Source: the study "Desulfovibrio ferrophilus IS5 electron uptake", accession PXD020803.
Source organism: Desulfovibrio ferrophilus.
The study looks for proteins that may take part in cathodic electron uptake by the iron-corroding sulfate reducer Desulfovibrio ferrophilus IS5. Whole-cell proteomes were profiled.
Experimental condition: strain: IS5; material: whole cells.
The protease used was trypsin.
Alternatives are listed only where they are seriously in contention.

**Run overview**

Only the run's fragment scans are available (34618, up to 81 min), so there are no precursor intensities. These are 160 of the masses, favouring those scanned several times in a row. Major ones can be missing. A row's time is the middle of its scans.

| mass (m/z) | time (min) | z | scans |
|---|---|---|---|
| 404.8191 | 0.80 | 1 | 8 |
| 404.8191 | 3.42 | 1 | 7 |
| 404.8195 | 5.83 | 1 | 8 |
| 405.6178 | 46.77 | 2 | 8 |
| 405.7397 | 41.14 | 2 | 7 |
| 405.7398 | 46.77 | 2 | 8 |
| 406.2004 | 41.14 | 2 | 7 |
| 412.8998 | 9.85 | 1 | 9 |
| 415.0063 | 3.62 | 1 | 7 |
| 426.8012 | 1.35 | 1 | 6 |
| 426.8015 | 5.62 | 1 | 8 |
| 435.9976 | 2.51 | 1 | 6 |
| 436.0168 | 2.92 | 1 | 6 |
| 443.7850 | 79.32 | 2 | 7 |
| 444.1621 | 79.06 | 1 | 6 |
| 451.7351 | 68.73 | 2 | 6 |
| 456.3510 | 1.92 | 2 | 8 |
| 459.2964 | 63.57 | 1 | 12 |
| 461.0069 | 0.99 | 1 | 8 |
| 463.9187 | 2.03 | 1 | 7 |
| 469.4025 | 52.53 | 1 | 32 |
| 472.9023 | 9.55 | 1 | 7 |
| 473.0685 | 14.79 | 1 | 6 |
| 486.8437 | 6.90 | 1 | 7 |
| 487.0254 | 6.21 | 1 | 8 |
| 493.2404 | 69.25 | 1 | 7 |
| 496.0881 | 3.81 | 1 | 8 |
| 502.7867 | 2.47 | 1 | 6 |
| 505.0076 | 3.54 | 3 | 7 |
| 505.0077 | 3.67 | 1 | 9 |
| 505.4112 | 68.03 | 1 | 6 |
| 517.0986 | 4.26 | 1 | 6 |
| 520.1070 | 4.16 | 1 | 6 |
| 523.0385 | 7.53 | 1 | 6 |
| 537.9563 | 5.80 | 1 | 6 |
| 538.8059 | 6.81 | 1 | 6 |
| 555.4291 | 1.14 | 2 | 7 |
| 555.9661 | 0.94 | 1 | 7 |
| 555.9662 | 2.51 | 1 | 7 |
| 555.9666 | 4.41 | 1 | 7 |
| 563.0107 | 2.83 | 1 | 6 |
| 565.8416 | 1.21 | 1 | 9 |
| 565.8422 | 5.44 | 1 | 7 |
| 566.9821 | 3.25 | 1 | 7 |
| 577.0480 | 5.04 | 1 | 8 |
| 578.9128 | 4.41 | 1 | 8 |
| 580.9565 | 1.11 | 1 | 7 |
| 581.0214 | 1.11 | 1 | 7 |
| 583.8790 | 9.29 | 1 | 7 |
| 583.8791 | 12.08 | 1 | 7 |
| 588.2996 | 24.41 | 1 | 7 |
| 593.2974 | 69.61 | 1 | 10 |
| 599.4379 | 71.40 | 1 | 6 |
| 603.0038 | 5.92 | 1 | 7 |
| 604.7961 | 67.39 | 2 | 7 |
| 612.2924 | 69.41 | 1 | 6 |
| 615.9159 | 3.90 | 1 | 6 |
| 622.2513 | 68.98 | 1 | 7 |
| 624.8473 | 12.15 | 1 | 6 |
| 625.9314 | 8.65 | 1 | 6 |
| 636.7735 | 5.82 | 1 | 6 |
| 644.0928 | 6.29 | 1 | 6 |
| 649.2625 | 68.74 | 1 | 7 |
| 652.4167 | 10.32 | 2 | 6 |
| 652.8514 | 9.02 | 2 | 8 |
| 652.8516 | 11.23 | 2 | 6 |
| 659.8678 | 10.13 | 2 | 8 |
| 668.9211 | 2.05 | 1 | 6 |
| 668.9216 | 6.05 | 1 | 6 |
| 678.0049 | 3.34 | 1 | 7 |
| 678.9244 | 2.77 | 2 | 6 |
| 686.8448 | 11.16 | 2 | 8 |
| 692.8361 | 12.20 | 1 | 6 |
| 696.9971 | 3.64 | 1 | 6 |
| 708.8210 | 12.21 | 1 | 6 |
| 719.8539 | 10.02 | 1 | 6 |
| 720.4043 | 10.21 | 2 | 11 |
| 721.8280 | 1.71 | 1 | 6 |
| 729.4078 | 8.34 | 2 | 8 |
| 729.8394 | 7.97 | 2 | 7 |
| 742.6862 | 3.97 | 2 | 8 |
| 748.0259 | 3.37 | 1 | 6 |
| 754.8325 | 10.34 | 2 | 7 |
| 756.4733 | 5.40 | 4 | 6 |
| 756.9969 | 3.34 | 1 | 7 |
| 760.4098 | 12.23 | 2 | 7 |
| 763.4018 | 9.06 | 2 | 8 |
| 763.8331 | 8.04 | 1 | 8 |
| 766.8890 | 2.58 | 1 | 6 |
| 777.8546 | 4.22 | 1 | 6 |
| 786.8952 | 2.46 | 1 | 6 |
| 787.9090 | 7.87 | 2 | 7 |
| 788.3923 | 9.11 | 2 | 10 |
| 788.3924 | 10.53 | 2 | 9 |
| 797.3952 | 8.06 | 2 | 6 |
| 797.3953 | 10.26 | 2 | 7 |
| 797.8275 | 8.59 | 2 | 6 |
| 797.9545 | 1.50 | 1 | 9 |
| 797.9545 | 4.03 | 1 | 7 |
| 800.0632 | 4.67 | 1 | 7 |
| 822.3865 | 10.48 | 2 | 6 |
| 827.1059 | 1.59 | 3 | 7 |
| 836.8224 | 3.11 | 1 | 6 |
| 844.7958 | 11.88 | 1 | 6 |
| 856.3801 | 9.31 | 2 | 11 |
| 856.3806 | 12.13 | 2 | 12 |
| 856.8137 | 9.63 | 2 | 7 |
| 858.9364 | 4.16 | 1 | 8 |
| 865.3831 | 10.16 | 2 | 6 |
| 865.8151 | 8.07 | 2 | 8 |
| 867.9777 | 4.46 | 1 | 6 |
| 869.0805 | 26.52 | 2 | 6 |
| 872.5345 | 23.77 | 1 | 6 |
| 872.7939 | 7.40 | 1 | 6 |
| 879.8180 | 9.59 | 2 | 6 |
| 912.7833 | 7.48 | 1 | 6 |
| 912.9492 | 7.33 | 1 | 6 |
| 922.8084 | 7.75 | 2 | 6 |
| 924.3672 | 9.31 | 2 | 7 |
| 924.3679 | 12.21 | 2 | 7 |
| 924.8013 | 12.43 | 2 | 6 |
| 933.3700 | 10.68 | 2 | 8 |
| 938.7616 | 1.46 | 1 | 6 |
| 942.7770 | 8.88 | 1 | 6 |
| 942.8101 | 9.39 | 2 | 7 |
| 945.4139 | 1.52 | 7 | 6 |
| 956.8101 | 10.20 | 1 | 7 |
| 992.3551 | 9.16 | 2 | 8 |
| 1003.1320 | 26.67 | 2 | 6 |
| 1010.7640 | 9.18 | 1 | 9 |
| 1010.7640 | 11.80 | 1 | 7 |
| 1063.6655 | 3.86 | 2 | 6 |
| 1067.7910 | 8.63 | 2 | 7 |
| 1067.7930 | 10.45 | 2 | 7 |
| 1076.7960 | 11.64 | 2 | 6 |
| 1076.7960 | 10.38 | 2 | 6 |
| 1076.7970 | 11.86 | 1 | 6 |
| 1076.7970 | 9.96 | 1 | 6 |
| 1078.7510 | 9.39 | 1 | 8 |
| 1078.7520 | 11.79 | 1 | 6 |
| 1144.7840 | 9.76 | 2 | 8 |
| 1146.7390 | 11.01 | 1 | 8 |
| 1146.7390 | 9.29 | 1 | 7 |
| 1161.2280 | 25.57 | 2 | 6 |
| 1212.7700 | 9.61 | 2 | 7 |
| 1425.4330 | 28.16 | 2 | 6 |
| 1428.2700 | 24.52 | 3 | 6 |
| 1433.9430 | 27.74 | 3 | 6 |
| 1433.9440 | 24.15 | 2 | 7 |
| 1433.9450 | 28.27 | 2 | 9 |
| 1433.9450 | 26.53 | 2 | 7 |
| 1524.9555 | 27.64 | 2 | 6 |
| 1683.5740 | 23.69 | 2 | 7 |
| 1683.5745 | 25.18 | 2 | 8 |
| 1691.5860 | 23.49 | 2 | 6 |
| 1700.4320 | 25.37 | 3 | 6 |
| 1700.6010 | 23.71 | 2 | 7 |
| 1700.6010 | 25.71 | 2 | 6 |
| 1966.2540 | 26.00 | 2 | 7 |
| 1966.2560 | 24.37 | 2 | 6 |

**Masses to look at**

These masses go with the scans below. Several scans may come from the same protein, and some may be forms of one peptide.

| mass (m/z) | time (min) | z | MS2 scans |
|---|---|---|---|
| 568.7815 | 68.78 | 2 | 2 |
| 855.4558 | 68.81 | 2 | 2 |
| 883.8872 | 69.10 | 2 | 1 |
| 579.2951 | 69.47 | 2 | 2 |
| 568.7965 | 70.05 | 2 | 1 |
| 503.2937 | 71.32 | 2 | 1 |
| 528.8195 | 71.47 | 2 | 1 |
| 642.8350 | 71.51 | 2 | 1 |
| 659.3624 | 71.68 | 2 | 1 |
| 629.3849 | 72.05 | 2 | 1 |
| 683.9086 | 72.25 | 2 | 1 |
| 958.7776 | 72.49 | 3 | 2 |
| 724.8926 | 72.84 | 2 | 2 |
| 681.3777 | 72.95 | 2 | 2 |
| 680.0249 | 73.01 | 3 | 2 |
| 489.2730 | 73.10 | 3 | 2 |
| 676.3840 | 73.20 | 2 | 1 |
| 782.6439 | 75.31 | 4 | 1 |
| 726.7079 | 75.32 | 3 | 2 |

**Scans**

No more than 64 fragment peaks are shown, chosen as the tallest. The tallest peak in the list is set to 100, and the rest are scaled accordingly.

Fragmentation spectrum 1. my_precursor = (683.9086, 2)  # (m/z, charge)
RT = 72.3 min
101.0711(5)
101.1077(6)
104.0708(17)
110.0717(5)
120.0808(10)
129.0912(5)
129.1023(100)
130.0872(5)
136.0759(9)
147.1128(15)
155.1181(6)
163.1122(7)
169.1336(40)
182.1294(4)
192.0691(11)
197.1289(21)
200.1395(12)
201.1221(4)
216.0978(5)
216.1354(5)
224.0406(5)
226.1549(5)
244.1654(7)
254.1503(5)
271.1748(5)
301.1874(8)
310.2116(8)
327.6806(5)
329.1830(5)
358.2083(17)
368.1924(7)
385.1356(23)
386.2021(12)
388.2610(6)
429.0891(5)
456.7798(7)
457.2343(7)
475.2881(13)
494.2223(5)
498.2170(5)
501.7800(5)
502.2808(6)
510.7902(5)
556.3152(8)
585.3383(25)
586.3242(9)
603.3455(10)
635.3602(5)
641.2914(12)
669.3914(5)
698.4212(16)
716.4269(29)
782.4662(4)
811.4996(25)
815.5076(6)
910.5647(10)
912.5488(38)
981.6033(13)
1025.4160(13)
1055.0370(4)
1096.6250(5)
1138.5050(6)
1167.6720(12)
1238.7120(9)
Assignments:
mz,ion
147.1128,y1
244.1654,y2
301.1874,y3
358.2083,y4
585.3383,y7
698.4212,y8
811.4996,y9
910.5647,y10
981.6033,y11
1096.6250,y12
1167.6720,y13
1238.7120,y14
200.1395,b2
271.1748,b3
386.2021,b4
457.2343,b5
556.3152,b6
669.3914,b7
782.4662,b8
129.1023,y1-H2O
130.0872,y1-NH3
226.1549,y2-H2O
182.1294,b2-H2O
254.1503,b3-NH3
368.1924,b4-H2O
101.1077,a1
Top candidate: KAADAVLLGAVGGPK
Probability: 99%
Other candidates: -

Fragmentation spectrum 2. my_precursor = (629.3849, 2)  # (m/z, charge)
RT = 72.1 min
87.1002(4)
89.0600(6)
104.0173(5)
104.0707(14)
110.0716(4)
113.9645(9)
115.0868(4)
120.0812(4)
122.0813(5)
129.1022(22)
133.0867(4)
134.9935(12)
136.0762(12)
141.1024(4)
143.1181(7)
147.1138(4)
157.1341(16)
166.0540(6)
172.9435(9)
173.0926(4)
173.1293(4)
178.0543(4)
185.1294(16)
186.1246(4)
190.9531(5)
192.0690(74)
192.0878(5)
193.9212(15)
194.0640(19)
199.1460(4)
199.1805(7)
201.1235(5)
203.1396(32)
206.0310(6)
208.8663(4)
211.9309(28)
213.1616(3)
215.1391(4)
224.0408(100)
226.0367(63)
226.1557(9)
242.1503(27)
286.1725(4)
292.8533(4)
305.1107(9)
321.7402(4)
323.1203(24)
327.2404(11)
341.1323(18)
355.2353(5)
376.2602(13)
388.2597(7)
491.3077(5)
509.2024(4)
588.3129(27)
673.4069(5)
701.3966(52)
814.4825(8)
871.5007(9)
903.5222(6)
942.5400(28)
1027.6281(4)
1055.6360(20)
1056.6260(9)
Assignments:
mz,ion
203.1396,y2
903.5222,y9
185.1294,b2
242.1503,b3
355.2353,b4
814.4825,b8
871.5007,b9
942.5400,b10
1055.6360,b11
1056.6260,y11-NH3
157.1341,a2
327.2404,a4
1027.6281,a11
588.3129,internal-PKAYGA
136.0762,imm. Y
Top candidate: ALGLPKAYGALIA
Probability: 99%
Other candidates: -

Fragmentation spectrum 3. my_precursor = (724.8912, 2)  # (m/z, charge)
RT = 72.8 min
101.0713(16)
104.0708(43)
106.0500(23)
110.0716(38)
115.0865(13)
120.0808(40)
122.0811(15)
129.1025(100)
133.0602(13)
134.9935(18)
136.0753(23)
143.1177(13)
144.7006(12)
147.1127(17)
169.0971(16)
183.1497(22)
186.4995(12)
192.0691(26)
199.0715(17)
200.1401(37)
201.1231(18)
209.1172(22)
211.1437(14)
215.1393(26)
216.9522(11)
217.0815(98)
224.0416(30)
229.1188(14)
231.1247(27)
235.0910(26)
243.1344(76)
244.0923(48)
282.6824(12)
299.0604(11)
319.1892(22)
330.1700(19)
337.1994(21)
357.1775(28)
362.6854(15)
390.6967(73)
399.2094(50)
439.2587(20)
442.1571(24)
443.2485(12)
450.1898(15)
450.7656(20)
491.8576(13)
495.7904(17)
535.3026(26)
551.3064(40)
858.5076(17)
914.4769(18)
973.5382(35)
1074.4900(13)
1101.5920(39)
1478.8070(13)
Assignments:
mz,ion
106.0500,y1
235.0910,y2
914.4769,y8
200.1401,b2
337.1994,b3
535.3026,b5
858.5076,b8
973.5382,b9
1101.5920,b10
551.3064,b10++
217.0815,y2-H2O
330.1700,y3-H2O
319.1892,b3-H2O
357.1775,internal-LDQ
101.0713,imm. Q
110.0716,imm. H
Top candidate: AKHPTPLLDQLES
Probability: 99%
Other candidates: -

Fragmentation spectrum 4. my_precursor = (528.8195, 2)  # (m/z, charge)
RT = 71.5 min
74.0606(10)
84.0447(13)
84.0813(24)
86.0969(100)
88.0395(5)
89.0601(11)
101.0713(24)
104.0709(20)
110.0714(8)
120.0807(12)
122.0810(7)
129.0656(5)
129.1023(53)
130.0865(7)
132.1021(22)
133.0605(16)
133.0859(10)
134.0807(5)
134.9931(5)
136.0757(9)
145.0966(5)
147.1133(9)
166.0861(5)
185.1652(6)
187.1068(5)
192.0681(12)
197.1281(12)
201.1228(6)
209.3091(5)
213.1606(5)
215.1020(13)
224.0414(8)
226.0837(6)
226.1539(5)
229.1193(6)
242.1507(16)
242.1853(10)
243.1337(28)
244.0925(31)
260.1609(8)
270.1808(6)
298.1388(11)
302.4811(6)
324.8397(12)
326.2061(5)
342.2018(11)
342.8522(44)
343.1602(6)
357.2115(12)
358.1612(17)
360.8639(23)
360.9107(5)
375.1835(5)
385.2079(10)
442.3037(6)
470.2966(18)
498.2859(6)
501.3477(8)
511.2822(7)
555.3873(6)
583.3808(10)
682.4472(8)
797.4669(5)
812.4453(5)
Assignments:
mz,ion
132.1021,y1
260.1609,y2
375.1835,y3
242.1853,b2
357.2115,b3
470.2966,b4
583.3808,b5
682.4472,b6
797.4669,b7
242.1507,y2-H2O
243.1337,y2-NH3
358.1612,y3-NH3
442.3037,a4
555.3873,a5
342.2018,internal-DII
343.1602,internal-VDQ
84.0447,imm. Q-NH3
84.0813,imm. K-NH3
86.0969,imm. L/I
88.0395,imm. D
101.0713,imm. Q
Top candidate: IKDIIVDQL
Probability: 99%
Other candidates: -

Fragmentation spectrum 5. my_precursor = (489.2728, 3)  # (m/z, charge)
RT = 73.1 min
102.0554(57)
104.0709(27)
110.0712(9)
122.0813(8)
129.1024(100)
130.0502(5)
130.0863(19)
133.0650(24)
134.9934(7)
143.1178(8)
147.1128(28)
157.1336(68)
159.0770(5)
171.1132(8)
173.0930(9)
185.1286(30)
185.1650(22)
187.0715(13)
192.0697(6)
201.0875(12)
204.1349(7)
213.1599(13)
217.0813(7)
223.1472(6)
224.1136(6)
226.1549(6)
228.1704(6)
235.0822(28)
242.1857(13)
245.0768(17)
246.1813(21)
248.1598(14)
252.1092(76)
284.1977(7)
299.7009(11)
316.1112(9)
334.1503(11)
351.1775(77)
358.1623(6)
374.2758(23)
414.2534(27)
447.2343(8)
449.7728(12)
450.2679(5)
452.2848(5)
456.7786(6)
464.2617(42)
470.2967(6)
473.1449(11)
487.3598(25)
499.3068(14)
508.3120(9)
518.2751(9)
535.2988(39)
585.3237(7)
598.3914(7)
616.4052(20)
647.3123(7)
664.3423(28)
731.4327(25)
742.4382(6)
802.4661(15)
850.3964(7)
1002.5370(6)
Assignments:
mz,ion
147.1128,y1
246.1813,y2
374.2758,y3
487.3598,y4
616.4052,y5
731.4327,y6
802.4661,y7
252.1092,b2
351.1775,b3
464.2617,b4
535.2988,b5
664.3423,b6
129.1024,y1-H2O
130.0863,y1-NH3
228.1704,y2-H2O
598.3914,y5-H2O
299.7009,y5-H2O++
235.0822,b2-NH3
334.1503,b3-NH3
447.2343,b4-NH3
518.2751,b5-NH3
647.3123,b6-NH3
224.1136,a2
157.1336,internal-IA-CO
159.0770,internal-AD-CO
173.0930,internal-AE-CO
185.1286,internal-IA
185.1650,internal-VI-CO
187.0715,internal-AD
201.0875,internal-AE
213.1599,internal-VI
217.0813,internal-DE-CO
242.1857,internal-IK
245.0768,internal-DE
284.1977,internal-VIA
316.1112,internal-EAD
358.1623,internal-DEI
470.2967,internal-EIKV
102.0554,imm. E
110.0712,imm. H
Top candidate: NHVIAEADEIKVK
Probability: 99%
Other candidates: -

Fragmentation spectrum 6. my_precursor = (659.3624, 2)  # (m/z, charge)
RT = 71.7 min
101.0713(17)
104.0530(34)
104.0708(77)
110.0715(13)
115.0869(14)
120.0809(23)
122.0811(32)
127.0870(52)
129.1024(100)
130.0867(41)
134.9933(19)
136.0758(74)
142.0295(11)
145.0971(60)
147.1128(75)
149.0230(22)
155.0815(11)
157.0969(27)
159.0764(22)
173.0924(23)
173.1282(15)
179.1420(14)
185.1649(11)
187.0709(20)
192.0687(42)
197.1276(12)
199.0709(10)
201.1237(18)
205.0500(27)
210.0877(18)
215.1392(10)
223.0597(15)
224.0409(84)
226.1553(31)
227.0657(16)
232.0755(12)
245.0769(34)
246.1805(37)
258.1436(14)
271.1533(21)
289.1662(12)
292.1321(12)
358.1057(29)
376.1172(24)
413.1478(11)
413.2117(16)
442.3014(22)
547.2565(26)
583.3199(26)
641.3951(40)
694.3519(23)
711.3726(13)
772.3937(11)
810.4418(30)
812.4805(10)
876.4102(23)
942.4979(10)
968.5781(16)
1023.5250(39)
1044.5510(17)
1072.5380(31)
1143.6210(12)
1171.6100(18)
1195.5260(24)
Assignments:
mz,ion
147.1128,y1
246.1805,y2
442.3014,y4
968.5781,y9
187.0709,b2
876.4102,b8
1072.5380,b10
1171.6100,b11
129.1024,y1-H2O
130.0867,y1-NH3
159.0764,a2
1044.5510,a10
136.0758,imm. Y
Top candidate: DAYGVDRVPVVK
Probability: 65%
Other candidates: something unlisted - 35%

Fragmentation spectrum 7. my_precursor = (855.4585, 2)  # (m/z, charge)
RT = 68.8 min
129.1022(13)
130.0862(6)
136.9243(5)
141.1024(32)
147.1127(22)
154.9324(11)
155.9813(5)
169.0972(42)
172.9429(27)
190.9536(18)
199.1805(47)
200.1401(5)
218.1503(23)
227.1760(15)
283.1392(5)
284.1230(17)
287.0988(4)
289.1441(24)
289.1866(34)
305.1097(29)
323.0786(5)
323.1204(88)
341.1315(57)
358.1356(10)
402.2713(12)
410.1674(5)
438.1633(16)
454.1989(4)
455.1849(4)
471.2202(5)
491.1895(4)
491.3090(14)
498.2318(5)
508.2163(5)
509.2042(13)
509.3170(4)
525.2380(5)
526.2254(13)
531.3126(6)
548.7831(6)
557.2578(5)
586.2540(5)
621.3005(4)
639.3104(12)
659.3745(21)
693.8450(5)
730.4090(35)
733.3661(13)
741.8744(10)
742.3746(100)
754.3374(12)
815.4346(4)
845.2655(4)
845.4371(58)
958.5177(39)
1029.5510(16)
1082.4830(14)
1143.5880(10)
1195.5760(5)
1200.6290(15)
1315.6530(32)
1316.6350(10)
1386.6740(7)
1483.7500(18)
Assignments:
mz,ion
147.1127,y1
218.1503,y2
289.1866,y3
402.2713,y4
531.3126,y5
659.3745,y7
730.4090,y8
845.4371,y9
958.5177,y10
1029.5510,y11
1143.5880,y12
1200.6290,y13
1315.6530,y14
1386.6740,y15
693.8450,y15++
1483.7500,y16
742.3746,y16++
227.1760,b2
129.1022,y1-H2O
130.0862,y1-NH3
200.1401,y2-H2O
733.3661,y16-H2O++
199.1805,a2
141.1024,internal-PA-CO
169.0972,internal-PA
284.1230,internal-PAN(deam)
287.0988,internal-N(deam)GN
358.1356,internal-AN(deam)GN
455.1849,internal-PAN(deam)GN
526.2254,internal-PAN(deam)GNA
Top candidate: LIPAN(deam)GNAIDAGAEIAAK
Probability: 99%
Other candidates: -

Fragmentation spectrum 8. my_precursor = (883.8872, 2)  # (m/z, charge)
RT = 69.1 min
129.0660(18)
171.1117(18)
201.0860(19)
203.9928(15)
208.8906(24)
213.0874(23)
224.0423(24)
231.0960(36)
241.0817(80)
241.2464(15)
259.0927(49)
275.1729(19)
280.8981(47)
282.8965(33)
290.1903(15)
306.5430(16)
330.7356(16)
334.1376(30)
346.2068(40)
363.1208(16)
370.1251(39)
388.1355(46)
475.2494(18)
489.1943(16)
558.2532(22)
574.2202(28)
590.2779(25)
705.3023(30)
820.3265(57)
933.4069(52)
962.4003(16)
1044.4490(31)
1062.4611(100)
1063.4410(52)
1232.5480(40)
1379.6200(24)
Assignments:
mz,ion
275.1729,y2
346.2068,y3
475.2494,y4
590.2779,y5
820.3265,y7
933.4069,y8
1232.5480,y11
1379.6200,y12
259.0927,b2
388.1355,b3
705.3023,b6
1062.4611,b9
241.0817,b2-H2O
370.1251,b3-H2O
574.2202,b5-H2O
1044.4490,b9-H2O
231.0960,a2
171.1117,internal-GI
201.0860,internal-EA
334.1376,internal-EFG
Top candidate: EEEFGIEIDDDEAQK
Probability: 99%
Other candidates: -

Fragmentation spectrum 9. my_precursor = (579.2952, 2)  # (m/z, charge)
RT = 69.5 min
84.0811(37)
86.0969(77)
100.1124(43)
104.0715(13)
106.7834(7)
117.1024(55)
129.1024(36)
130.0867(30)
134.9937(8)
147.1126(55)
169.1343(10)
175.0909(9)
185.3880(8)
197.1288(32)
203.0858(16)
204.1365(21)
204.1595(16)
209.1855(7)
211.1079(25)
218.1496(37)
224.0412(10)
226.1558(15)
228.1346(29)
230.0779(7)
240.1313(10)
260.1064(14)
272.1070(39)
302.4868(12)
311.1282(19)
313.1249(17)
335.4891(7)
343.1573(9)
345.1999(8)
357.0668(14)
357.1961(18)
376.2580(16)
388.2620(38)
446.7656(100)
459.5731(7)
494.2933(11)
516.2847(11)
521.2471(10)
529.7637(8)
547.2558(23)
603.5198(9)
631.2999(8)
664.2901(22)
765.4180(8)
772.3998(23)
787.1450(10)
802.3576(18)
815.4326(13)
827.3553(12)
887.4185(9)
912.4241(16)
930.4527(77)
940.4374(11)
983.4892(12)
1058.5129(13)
Assignments:
mz,ion
147.1126,y1
218.1496,y2
494.2933,y4
631.2999,y5
815.4326,y7
930.4527,y8
1058.5129,y9
529.7637,y9++
228.1346,b2
343.1573,b3
664.2901,b6
827.3553,b7
940.4374,b8
129.1024,y1-H2O
130.0867,y1-NH3
521.2471,y9-NH3++
211.1079,b2-NH3
84.0811,imm. K-NH3
86.0969,imm. L/I
Top candidate: VQDAIDYIAK with a sodium ion in place of a proton (+21.982 Da); the site is not settled
Probability: 90%
Other candidates: -

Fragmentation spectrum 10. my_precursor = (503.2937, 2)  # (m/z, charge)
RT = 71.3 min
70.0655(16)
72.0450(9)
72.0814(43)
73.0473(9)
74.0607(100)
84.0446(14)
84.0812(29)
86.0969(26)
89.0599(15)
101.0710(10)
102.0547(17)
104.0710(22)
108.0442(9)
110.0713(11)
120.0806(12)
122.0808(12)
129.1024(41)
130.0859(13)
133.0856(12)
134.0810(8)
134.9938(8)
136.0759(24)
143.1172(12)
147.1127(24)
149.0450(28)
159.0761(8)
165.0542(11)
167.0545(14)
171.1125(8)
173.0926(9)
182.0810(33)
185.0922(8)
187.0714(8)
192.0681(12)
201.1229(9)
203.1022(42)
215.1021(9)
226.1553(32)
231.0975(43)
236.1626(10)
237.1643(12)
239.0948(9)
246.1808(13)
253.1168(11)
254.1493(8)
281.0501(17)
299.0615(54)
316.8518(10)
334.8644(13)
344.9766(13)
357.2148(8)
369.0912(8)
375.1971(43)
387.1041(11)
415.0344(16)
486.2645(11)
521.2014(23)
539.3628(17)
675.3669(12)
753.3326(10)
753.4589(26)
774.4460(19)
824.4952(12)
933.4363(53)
Assignments:
mz,ion
182.0810,y1
253.1168,y2
539.3628,b5
753.4589,b7
824.4952,b8
72.0814,imm. V
86.0969,imm. L/I
136.0759,imm. Y
Top candidate: RVALVVDAY
Probability: 30%
Other candidates: something unlisted - 70%

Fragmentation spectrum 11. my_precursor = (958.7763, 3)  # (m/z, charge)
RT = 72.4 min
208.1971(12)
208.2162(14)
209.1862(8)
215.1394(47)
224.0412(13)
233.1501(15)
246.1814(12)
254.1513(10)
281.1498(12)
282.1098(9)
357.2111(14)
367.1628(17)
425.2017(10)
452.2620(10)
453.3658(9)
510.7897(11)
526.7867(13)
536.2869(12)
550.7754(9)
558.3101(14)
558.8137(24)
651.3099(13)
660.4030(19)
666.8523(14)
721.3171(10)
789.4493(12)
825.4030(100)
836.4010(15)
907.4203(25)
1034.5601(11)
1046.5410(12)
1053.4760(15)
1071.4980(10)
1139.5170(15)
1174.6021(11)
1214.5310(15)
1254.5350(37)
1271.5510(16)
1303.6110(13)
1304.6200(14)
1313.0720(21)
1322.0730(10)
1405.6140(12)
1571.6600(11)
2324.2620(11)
Assignments:
mz,ion
233.1501,y2
660.4030,y6
789.4493,y7
1046.5410,y9
1174.6021,y10
536.2869,b5
651.3099,b6
836.4010,b8
907.4203,b9
1139.5170,b11
1254.5350,b12
1571.6600,b14
1214.5310,b21++
215.1394,y2-H2O
1313.0720,b23-NH3++
Top candidate: IGEVHDGQATMDWMEQEQERGITIT
Probability: 99%
Other candidates: -

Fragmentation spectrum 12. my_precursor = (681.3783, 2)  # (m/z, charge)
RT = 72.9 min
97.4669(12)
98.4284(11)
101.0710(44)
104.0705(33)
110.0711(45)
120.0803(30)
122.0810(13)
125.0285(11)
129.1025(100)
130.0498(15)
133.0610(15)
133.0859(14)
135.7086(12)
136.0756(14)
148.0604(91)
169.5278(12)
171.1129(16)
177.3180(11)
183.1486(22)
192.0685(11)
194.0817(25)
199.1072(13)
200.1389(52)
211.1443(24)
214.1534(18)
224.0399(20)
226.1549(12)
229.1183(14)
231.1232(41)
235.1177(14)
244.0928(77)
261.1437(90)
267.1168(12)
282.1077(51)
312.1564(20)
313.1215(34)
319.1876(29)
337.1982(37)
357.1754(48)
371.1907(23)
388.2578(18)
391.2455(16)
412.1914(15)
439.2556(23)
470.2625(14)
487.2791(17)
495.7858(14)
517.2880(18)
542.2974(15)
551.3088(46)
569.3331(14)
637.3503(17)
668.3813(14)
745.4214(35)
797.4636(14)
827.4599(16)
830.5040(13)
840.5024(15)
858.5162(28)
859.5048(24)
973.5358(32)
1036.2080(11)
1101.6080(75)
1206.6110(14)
Against scan 3, the neutral mass is about 87.03 Da lighter. The peaks in common include scan 3's b2, b3, b8, b9, b10 and b10++. Shifted by that mass: scan 3's y2 to 148.0604 (y1 here), y8 to 827.4599 (y7 here).
Assignments:
mz,ion
148.0604,y1
261.1437,y2
827.4599,y7
200.1389,b2
337.1982,b3
745.4214,b7
858.5162,b8
973.5358,b9
487.2791,b9++
1101.6080,b10
551.3088,b10++
130.0498,y1-H2O
371.1907,y3-H2O
637.3503,y11-NH3++
319.1876,b3-H2O
517.2880,b5-H2O
840.5024,b8-H2O
542.2974,b10-H2O++
171.1129,internal-PT-CO
183.1486,internal-PL-CO
199.1072,internal-PT
211.1443,internal-PL
229.1183,internal-LD
235.1177,internal-HP
244.0928,internal-DQ
357.1754,internal-LDQ
439.2556,internal-PLLD
470.2625,internal-LLDQ
101.0710,imm. Q
110.0711,imm. H
Top candidate: AKHPTPLLDQLE
Probability: 99%
Other candidates: -

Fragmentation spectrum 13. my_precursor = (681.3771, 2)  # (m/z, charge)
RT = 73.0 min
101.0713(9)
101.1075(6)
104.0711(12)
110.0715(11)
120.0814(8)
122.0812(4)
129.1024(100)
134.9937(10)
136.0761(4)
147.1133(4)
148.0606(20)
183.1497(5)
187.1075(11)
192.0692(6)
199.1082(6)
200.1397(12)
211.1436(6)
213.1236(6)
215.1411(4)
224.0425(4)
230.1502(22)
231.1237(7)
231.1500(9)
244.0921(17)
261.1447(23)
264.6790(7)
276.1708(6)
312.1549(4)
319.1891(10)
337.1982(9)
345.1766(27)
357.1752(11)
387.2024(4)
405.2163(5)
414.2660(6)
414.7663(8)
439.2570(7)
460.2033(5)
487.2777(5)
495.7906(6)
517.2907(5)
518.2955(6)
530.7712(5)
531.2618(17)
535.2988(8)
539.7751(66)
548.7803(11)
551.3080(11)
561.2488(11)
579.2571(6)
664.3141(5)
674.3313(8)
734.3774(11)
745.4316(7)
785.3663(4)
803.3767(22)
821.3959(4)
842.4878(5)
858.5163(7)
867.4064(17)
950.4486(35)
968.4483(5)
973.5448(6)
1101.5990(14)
Same precursor as scan 12 and at about the same time. Recurring here: scan 12's b7, b8, b9, b9++, b10, b10++, y1 and y2.
Assignments:
mz,ion
148.0606,y1
261.1447,y2
200.1397,b2
337.1982,b3
535.2988,b5
745.4316,b7
858.5163,b8
973.5448,b9
487.2777,b9++
1101.5990,b10
551.3080,b10++
319.1891,b3-H2O
517.2907,b5-H2O
357.1752,internal-LDQ
439.2570,internal-PLLD
101.0713,imm. Q
101.1075,imm. K
110.0715,imm. H
Top candidate: AKHPTPLLDQLE
Probability: 99%
Other candidates: -

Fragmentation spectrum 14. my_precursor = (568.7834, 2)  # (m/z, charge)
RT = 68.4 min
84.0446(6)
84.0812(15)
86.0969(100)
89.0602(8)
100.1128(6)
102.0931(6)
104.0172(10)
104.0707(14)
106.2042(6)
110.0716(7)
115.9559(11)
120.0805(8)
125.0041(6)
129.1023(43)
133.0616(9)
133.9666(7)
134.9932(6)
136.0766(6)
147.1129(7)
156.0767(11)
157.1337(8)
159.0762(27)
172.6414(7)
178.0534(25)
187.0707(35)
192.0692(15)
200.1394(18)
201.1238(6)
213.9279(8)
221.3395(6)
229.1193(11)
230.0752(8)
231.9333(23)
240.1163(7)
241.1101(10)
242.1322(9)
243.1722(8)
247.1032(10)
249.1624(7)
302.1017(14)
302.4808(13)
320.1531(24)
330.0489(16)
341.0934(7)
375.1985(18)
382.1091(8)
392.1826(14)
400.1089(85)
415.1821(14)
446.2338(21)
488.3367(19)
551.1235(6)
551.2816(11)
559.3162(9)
Assignments:
mz,ion
133.0616,y1
247.1032,y2
375.1985,y3
446.2338,y4
559.3162,y5
187.0707,b2
415.1821,b4
230.0752,y2-NH3
159.0762,a2
392.1826,internal-IDY
84.0812,imm. K-NH3
86.0969,imm. L/I
136.0766,imm. Y
Top candidate: DAIDYIAKNN
Probability: 99%
Other candidates: -

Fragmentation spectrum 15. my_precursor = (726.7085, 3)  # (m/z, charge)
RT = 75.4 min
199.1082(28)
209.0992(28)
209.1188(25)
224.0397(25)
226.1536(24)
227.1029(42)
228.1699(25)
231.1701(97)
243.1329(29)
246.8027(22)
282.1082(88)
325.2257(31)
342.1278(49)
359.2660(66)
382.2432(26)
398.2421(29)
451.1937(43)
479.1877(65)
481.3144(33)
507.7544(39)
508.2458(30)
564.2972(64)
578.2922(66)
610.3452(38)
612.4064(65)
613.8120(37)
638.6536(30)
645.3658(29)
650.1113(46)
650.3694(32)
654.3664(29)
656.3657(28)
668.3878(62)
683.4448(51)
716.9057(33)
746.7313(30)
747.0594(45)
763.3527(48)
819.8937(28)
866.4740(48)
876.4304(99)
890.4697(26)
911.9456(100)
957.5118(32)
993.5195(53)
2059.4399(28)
Assignments:
mz,ion
876.4304,y7
578.2922,b5
Top candidate: YLTEALRDLPESSHLYNR picked at isotope +1
Probability: 50%
Other candidates: something unlisted - 50%

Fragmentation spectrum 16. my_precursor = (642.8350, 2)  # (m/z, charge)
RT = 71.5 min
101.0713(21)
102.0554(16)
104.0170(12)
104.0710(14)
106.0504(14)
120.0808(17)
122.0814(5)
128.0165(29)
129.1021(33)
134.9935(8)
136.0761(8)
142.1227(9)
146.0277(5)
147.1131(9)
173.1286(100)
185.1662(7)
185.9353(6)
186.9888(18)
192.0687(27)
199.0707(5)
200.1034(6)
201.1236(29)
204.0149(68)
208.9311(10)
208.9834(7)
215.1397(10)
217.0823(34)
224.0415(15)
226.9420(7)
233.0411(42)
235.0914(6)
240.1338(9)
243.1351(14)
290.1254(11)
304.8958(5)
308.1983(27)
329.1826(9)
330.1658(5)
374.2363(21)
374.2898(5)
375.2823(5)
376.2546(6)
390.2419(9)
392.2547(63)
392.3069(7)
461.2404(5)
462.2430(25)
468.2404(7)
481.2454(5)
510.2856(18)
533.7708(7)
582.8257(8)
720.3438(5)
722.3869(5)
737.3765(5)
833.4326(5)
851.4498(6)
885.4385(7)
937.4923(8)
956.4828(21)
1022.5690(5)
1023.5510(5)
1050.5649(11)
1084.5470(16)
Assignments:
mz,ion
106.0504,y1
235.0914,y2
722.3869,y6
885.4385,y7
956.4828,y8
1084.5470,y9
201.1236,b2
329.1826,b3
937.4923,b8
1050.5649,b9
217.0823,y2-H2O
330.1658,y3-H2O
533.7708,y9-H2O++
173.1286,a2
461.2404,internal-AFLE
462.2430,internal-AYRA
101.0713,imm. Q
102.0554,imm. E
120.0808,imm. F
136.0761,imm. Y
Top candidate: SIQAYRAFLES
Probability: 99%
Other candidates: -

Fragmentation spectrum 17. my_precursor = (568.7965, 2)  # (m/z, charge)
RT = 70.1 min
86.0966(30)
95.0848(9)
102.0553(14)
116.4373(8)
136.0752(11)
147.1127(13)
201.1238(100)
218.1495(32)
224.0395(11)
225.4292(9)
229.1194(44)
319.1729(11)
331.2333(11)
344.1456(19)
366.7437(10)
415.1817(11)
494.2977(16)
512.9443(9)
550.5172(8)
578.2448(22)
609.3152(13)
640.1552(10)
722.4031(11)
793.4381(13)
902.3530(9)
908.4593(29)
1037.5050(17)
Against scan 9, the neutral mass is about 21.00 Da lighter. The peaks in common include that scan's y1, y2 and y4. Shifted by that mass: that scan's y9 to 1037.5050.
Assignments:
mz,ion
147.1127,y1
218.1495,y2
331.2333,y3
494.2977,y4
609.3152,y5
722.4031,y6
793.4381,y7
908.4593,y8
1037.5050,y9
229.1194,b2
344.1456,b3
415.1817,b4
201.1238,a2
86.0966,imm. L/I
136.0752,imm. Y
Top candidate: VQ(deam)DAIDYIAK
Probability: 99%
Other candidates: -

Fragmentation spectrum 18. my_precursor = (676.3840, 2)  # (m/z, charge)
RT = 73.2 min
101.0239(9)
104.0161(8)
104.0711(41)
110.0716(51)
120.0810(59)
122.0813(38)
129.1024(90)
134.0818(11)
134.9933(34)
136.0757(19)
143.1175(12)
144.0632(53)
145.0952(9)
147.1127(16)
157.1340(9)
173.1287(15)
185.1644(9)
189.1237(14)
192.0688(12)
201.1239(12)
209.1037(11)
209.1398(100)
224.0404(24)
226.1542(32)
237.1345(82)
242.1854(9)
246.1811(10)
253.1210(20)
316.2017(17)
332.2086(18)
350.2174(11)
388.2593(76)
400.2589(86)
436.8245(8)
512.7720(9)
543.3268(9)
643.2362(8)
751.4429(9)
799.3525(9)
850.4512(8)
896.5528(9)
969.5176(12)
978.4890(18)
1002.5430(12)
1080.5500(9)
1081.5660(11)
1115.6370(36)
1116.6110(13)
Relative to scan 5, this peptide measures about 114.04 Da lighter. Recurring here: scan 5's y1 and y2. Shifted by that mass: that scan's b3 to 237.1345 (b2 here), b4 to 350.2174 (b3 here).
Assignments:
mz,ion
147.1127,y1
246.1811,y2
1002.5430,y9
1115.6370,y10
237.1345,b2
350.2174,b3
978.4890,b9
129.1024,y1-H2O
332.2086,b3-H2O
209.1398,a2
110.0716,imm. H
Top candidate: HVIAEADEIKVK
Probability: 80%
Other candidates: something unlisted - 20%

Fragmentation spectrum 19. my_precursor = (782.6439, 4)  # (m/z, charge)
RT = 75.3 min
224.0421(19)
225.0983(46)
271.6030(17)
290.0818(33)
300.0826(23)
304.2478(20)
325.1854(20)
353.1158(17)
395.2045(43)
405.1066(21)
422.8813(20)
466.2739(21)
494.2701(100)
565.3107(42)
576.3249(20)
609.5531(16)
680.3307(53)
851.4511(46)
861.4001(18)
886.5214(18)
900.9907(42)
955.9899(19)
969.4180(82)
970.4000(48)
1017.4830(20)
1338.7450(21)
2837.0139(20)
Assignments:
mz,ion
851.4511,y7
1338.7450,y11
225.0983,b2
395.2045,b4
494.2701,b5
565.3107,b6
680.3307,b7
969.4180,b9
290.0818,internal-DC[+71.0371]
325.1854,internal-PNL
405.1066,internal-DC[+71.0371]D
Top candidate: HSVAVADC[+71.0371]DVEEPNLHLFLNPHLDIEK picked at isotope +2
Probability: 60%
Other candidates: HSVAVADC[+71.0371]DVEEPN[+0.9840]LHLFLNPHLDIEK picked at isotope +1 - 25%
The extra dalton could be deamidation or an isotope peak.

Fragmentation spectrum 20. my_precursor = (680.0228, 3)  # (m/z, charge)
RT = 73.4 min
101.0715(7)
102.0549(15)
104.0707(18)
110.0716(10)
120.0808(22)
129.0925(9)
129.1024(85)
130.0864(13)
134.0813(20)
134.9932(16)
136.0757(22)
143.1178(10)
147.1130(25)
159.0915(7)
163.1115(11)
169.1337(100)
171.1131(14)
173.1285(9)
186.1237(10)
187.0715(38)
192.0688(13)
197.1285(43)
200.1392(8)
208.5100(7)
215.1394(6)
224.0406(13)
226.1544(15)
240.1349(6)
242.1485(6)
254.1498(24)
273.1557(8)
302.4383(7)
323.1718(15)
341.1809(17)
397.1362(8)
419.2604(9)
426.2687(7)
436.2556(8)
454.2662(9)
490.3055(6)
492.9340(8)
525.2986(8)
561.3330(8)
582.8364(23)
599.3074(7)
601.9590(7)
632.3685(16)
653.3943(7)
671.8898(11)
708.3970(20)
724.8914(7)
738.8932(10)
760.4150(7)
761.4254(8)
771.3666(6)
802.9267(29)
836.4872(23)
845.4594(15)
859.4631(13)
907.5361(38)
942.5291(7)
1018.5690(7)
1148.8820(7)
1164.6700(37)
Assignments: none
Top candidate: not identified

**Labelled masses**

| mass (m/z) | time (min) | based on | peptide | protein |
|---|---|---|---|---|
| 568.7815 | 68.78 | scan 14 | DAIDYIAKNN | acpP |
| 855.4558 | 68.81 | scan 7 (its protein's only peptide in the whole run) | LIPAN(deam)GNAIDAGAEIAAK | Pyruvate/ketoisovalerate oxidoreductase (A0A2Z6B1M8) (rests on one peptide) |
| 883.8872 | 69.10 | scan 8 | EEEFGIEIDDDEAQK | acpP |
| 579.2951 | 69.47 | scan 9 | VQDAIDYIAK with a sodium ion in place of a proton (+21.982 Da); the site is not settled | acpP |
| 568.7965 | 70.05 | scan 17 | VQ(deam)DAIDYIAK | acpP |
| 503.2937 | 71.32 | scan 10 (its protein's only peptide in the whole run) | RVALVVDAY (only a guess) | Malate dehydrogenase(Oxaloacetate-decarboxylating) (NADP(+)) (A0A2Z6AVX4), if the peptide is right (rests on one peptide) |
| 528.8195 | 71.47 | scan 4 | IKDIIVDQL | acpP |
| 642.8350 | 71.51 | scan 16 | SIQAYRAFLES | M18 family aminopeptidase (A0A2Z6AZ32) |
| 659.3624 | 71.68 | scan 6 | DAYGVDRVPVVK (uncertain) | Aldehyde ferredoxin oxidoreductase (A0A2Z6B1R8), if the peptide is right |
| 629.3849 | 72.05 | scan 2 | ALGLPKAYGALIA | Probable periplasmic serine endoprotease DegP-like (A0A2Z6AW53) |
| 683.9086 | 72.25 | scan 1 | KAADAVLLGAVGGPK | leuB |
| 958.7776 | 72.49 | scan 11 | IGEVHDGQATMDWMEQEQERGITIT | fusA |
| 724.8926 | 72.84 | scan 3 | AKHPTPLLDQLES | Sulfite reductase, dissimilatory-type alpha subunit (A0A2Z6B2Z2) |
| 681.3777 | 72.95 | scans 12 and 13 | AKHPTPLLDQLE | Sulfite reductase, dissimilatory-type alpha subunit (A0A2Z6B2Z2) |
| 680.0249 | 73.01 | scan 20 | no label | - |
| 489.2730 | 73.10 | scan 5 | NHVIAEADEIKVK | Probable periplasmic serine endoprotease DegP-like (A0A2Z6AW53) |
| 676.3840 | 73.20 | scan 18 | HVIAEADEIKVK (uncertain) | Probable periplasmic serine endoprotease DegP-like (A0A2Z6AW53), if the peptide is right |
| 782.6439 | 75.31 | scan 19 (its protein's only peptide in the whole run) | HSVAVADC[+71.0371]DVEEPNLHLFLNPHLDIEK picked at isotope +2 (uncertain) | Cobyrinic acid ac-diamide synthase (A0A2Z6AW13) (rests on one peptide) |
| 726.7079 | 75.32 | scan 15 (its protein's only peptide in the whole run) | YLTEALRDLPESSHLYNR picked at isotope +1 (only a guess) | Tetratricopeptide TPR_1 repeat-containing protein (A0A2Z6AXX3), if the peptide is right (rests on one peptide) |

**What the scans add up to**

- Scans 2 and 5: 2 peptides of Probable periplasmic serine endoprotease DegP-like (DFE_0725, A0A2Z6AW53). These scans cover residues 110-122 and 282-294 of its 475 residues. Scan 18 may belong here too.
- Scans 3, 12 and 13: 2 peptides of Sulfite reductase, dissimilatory-type alpha subunit (DFE_3070, A0A2Z6B2Z2). These scans cover residues 2-14 of its 437 residues.
- Scans 4, 8, 9, 14 and 17: 4 peptides of Acyl carrier protein (acpP, A0A2Z6B0G4). These scans cover residues 7-15, 47-61 and 65-76 of its 76 residues.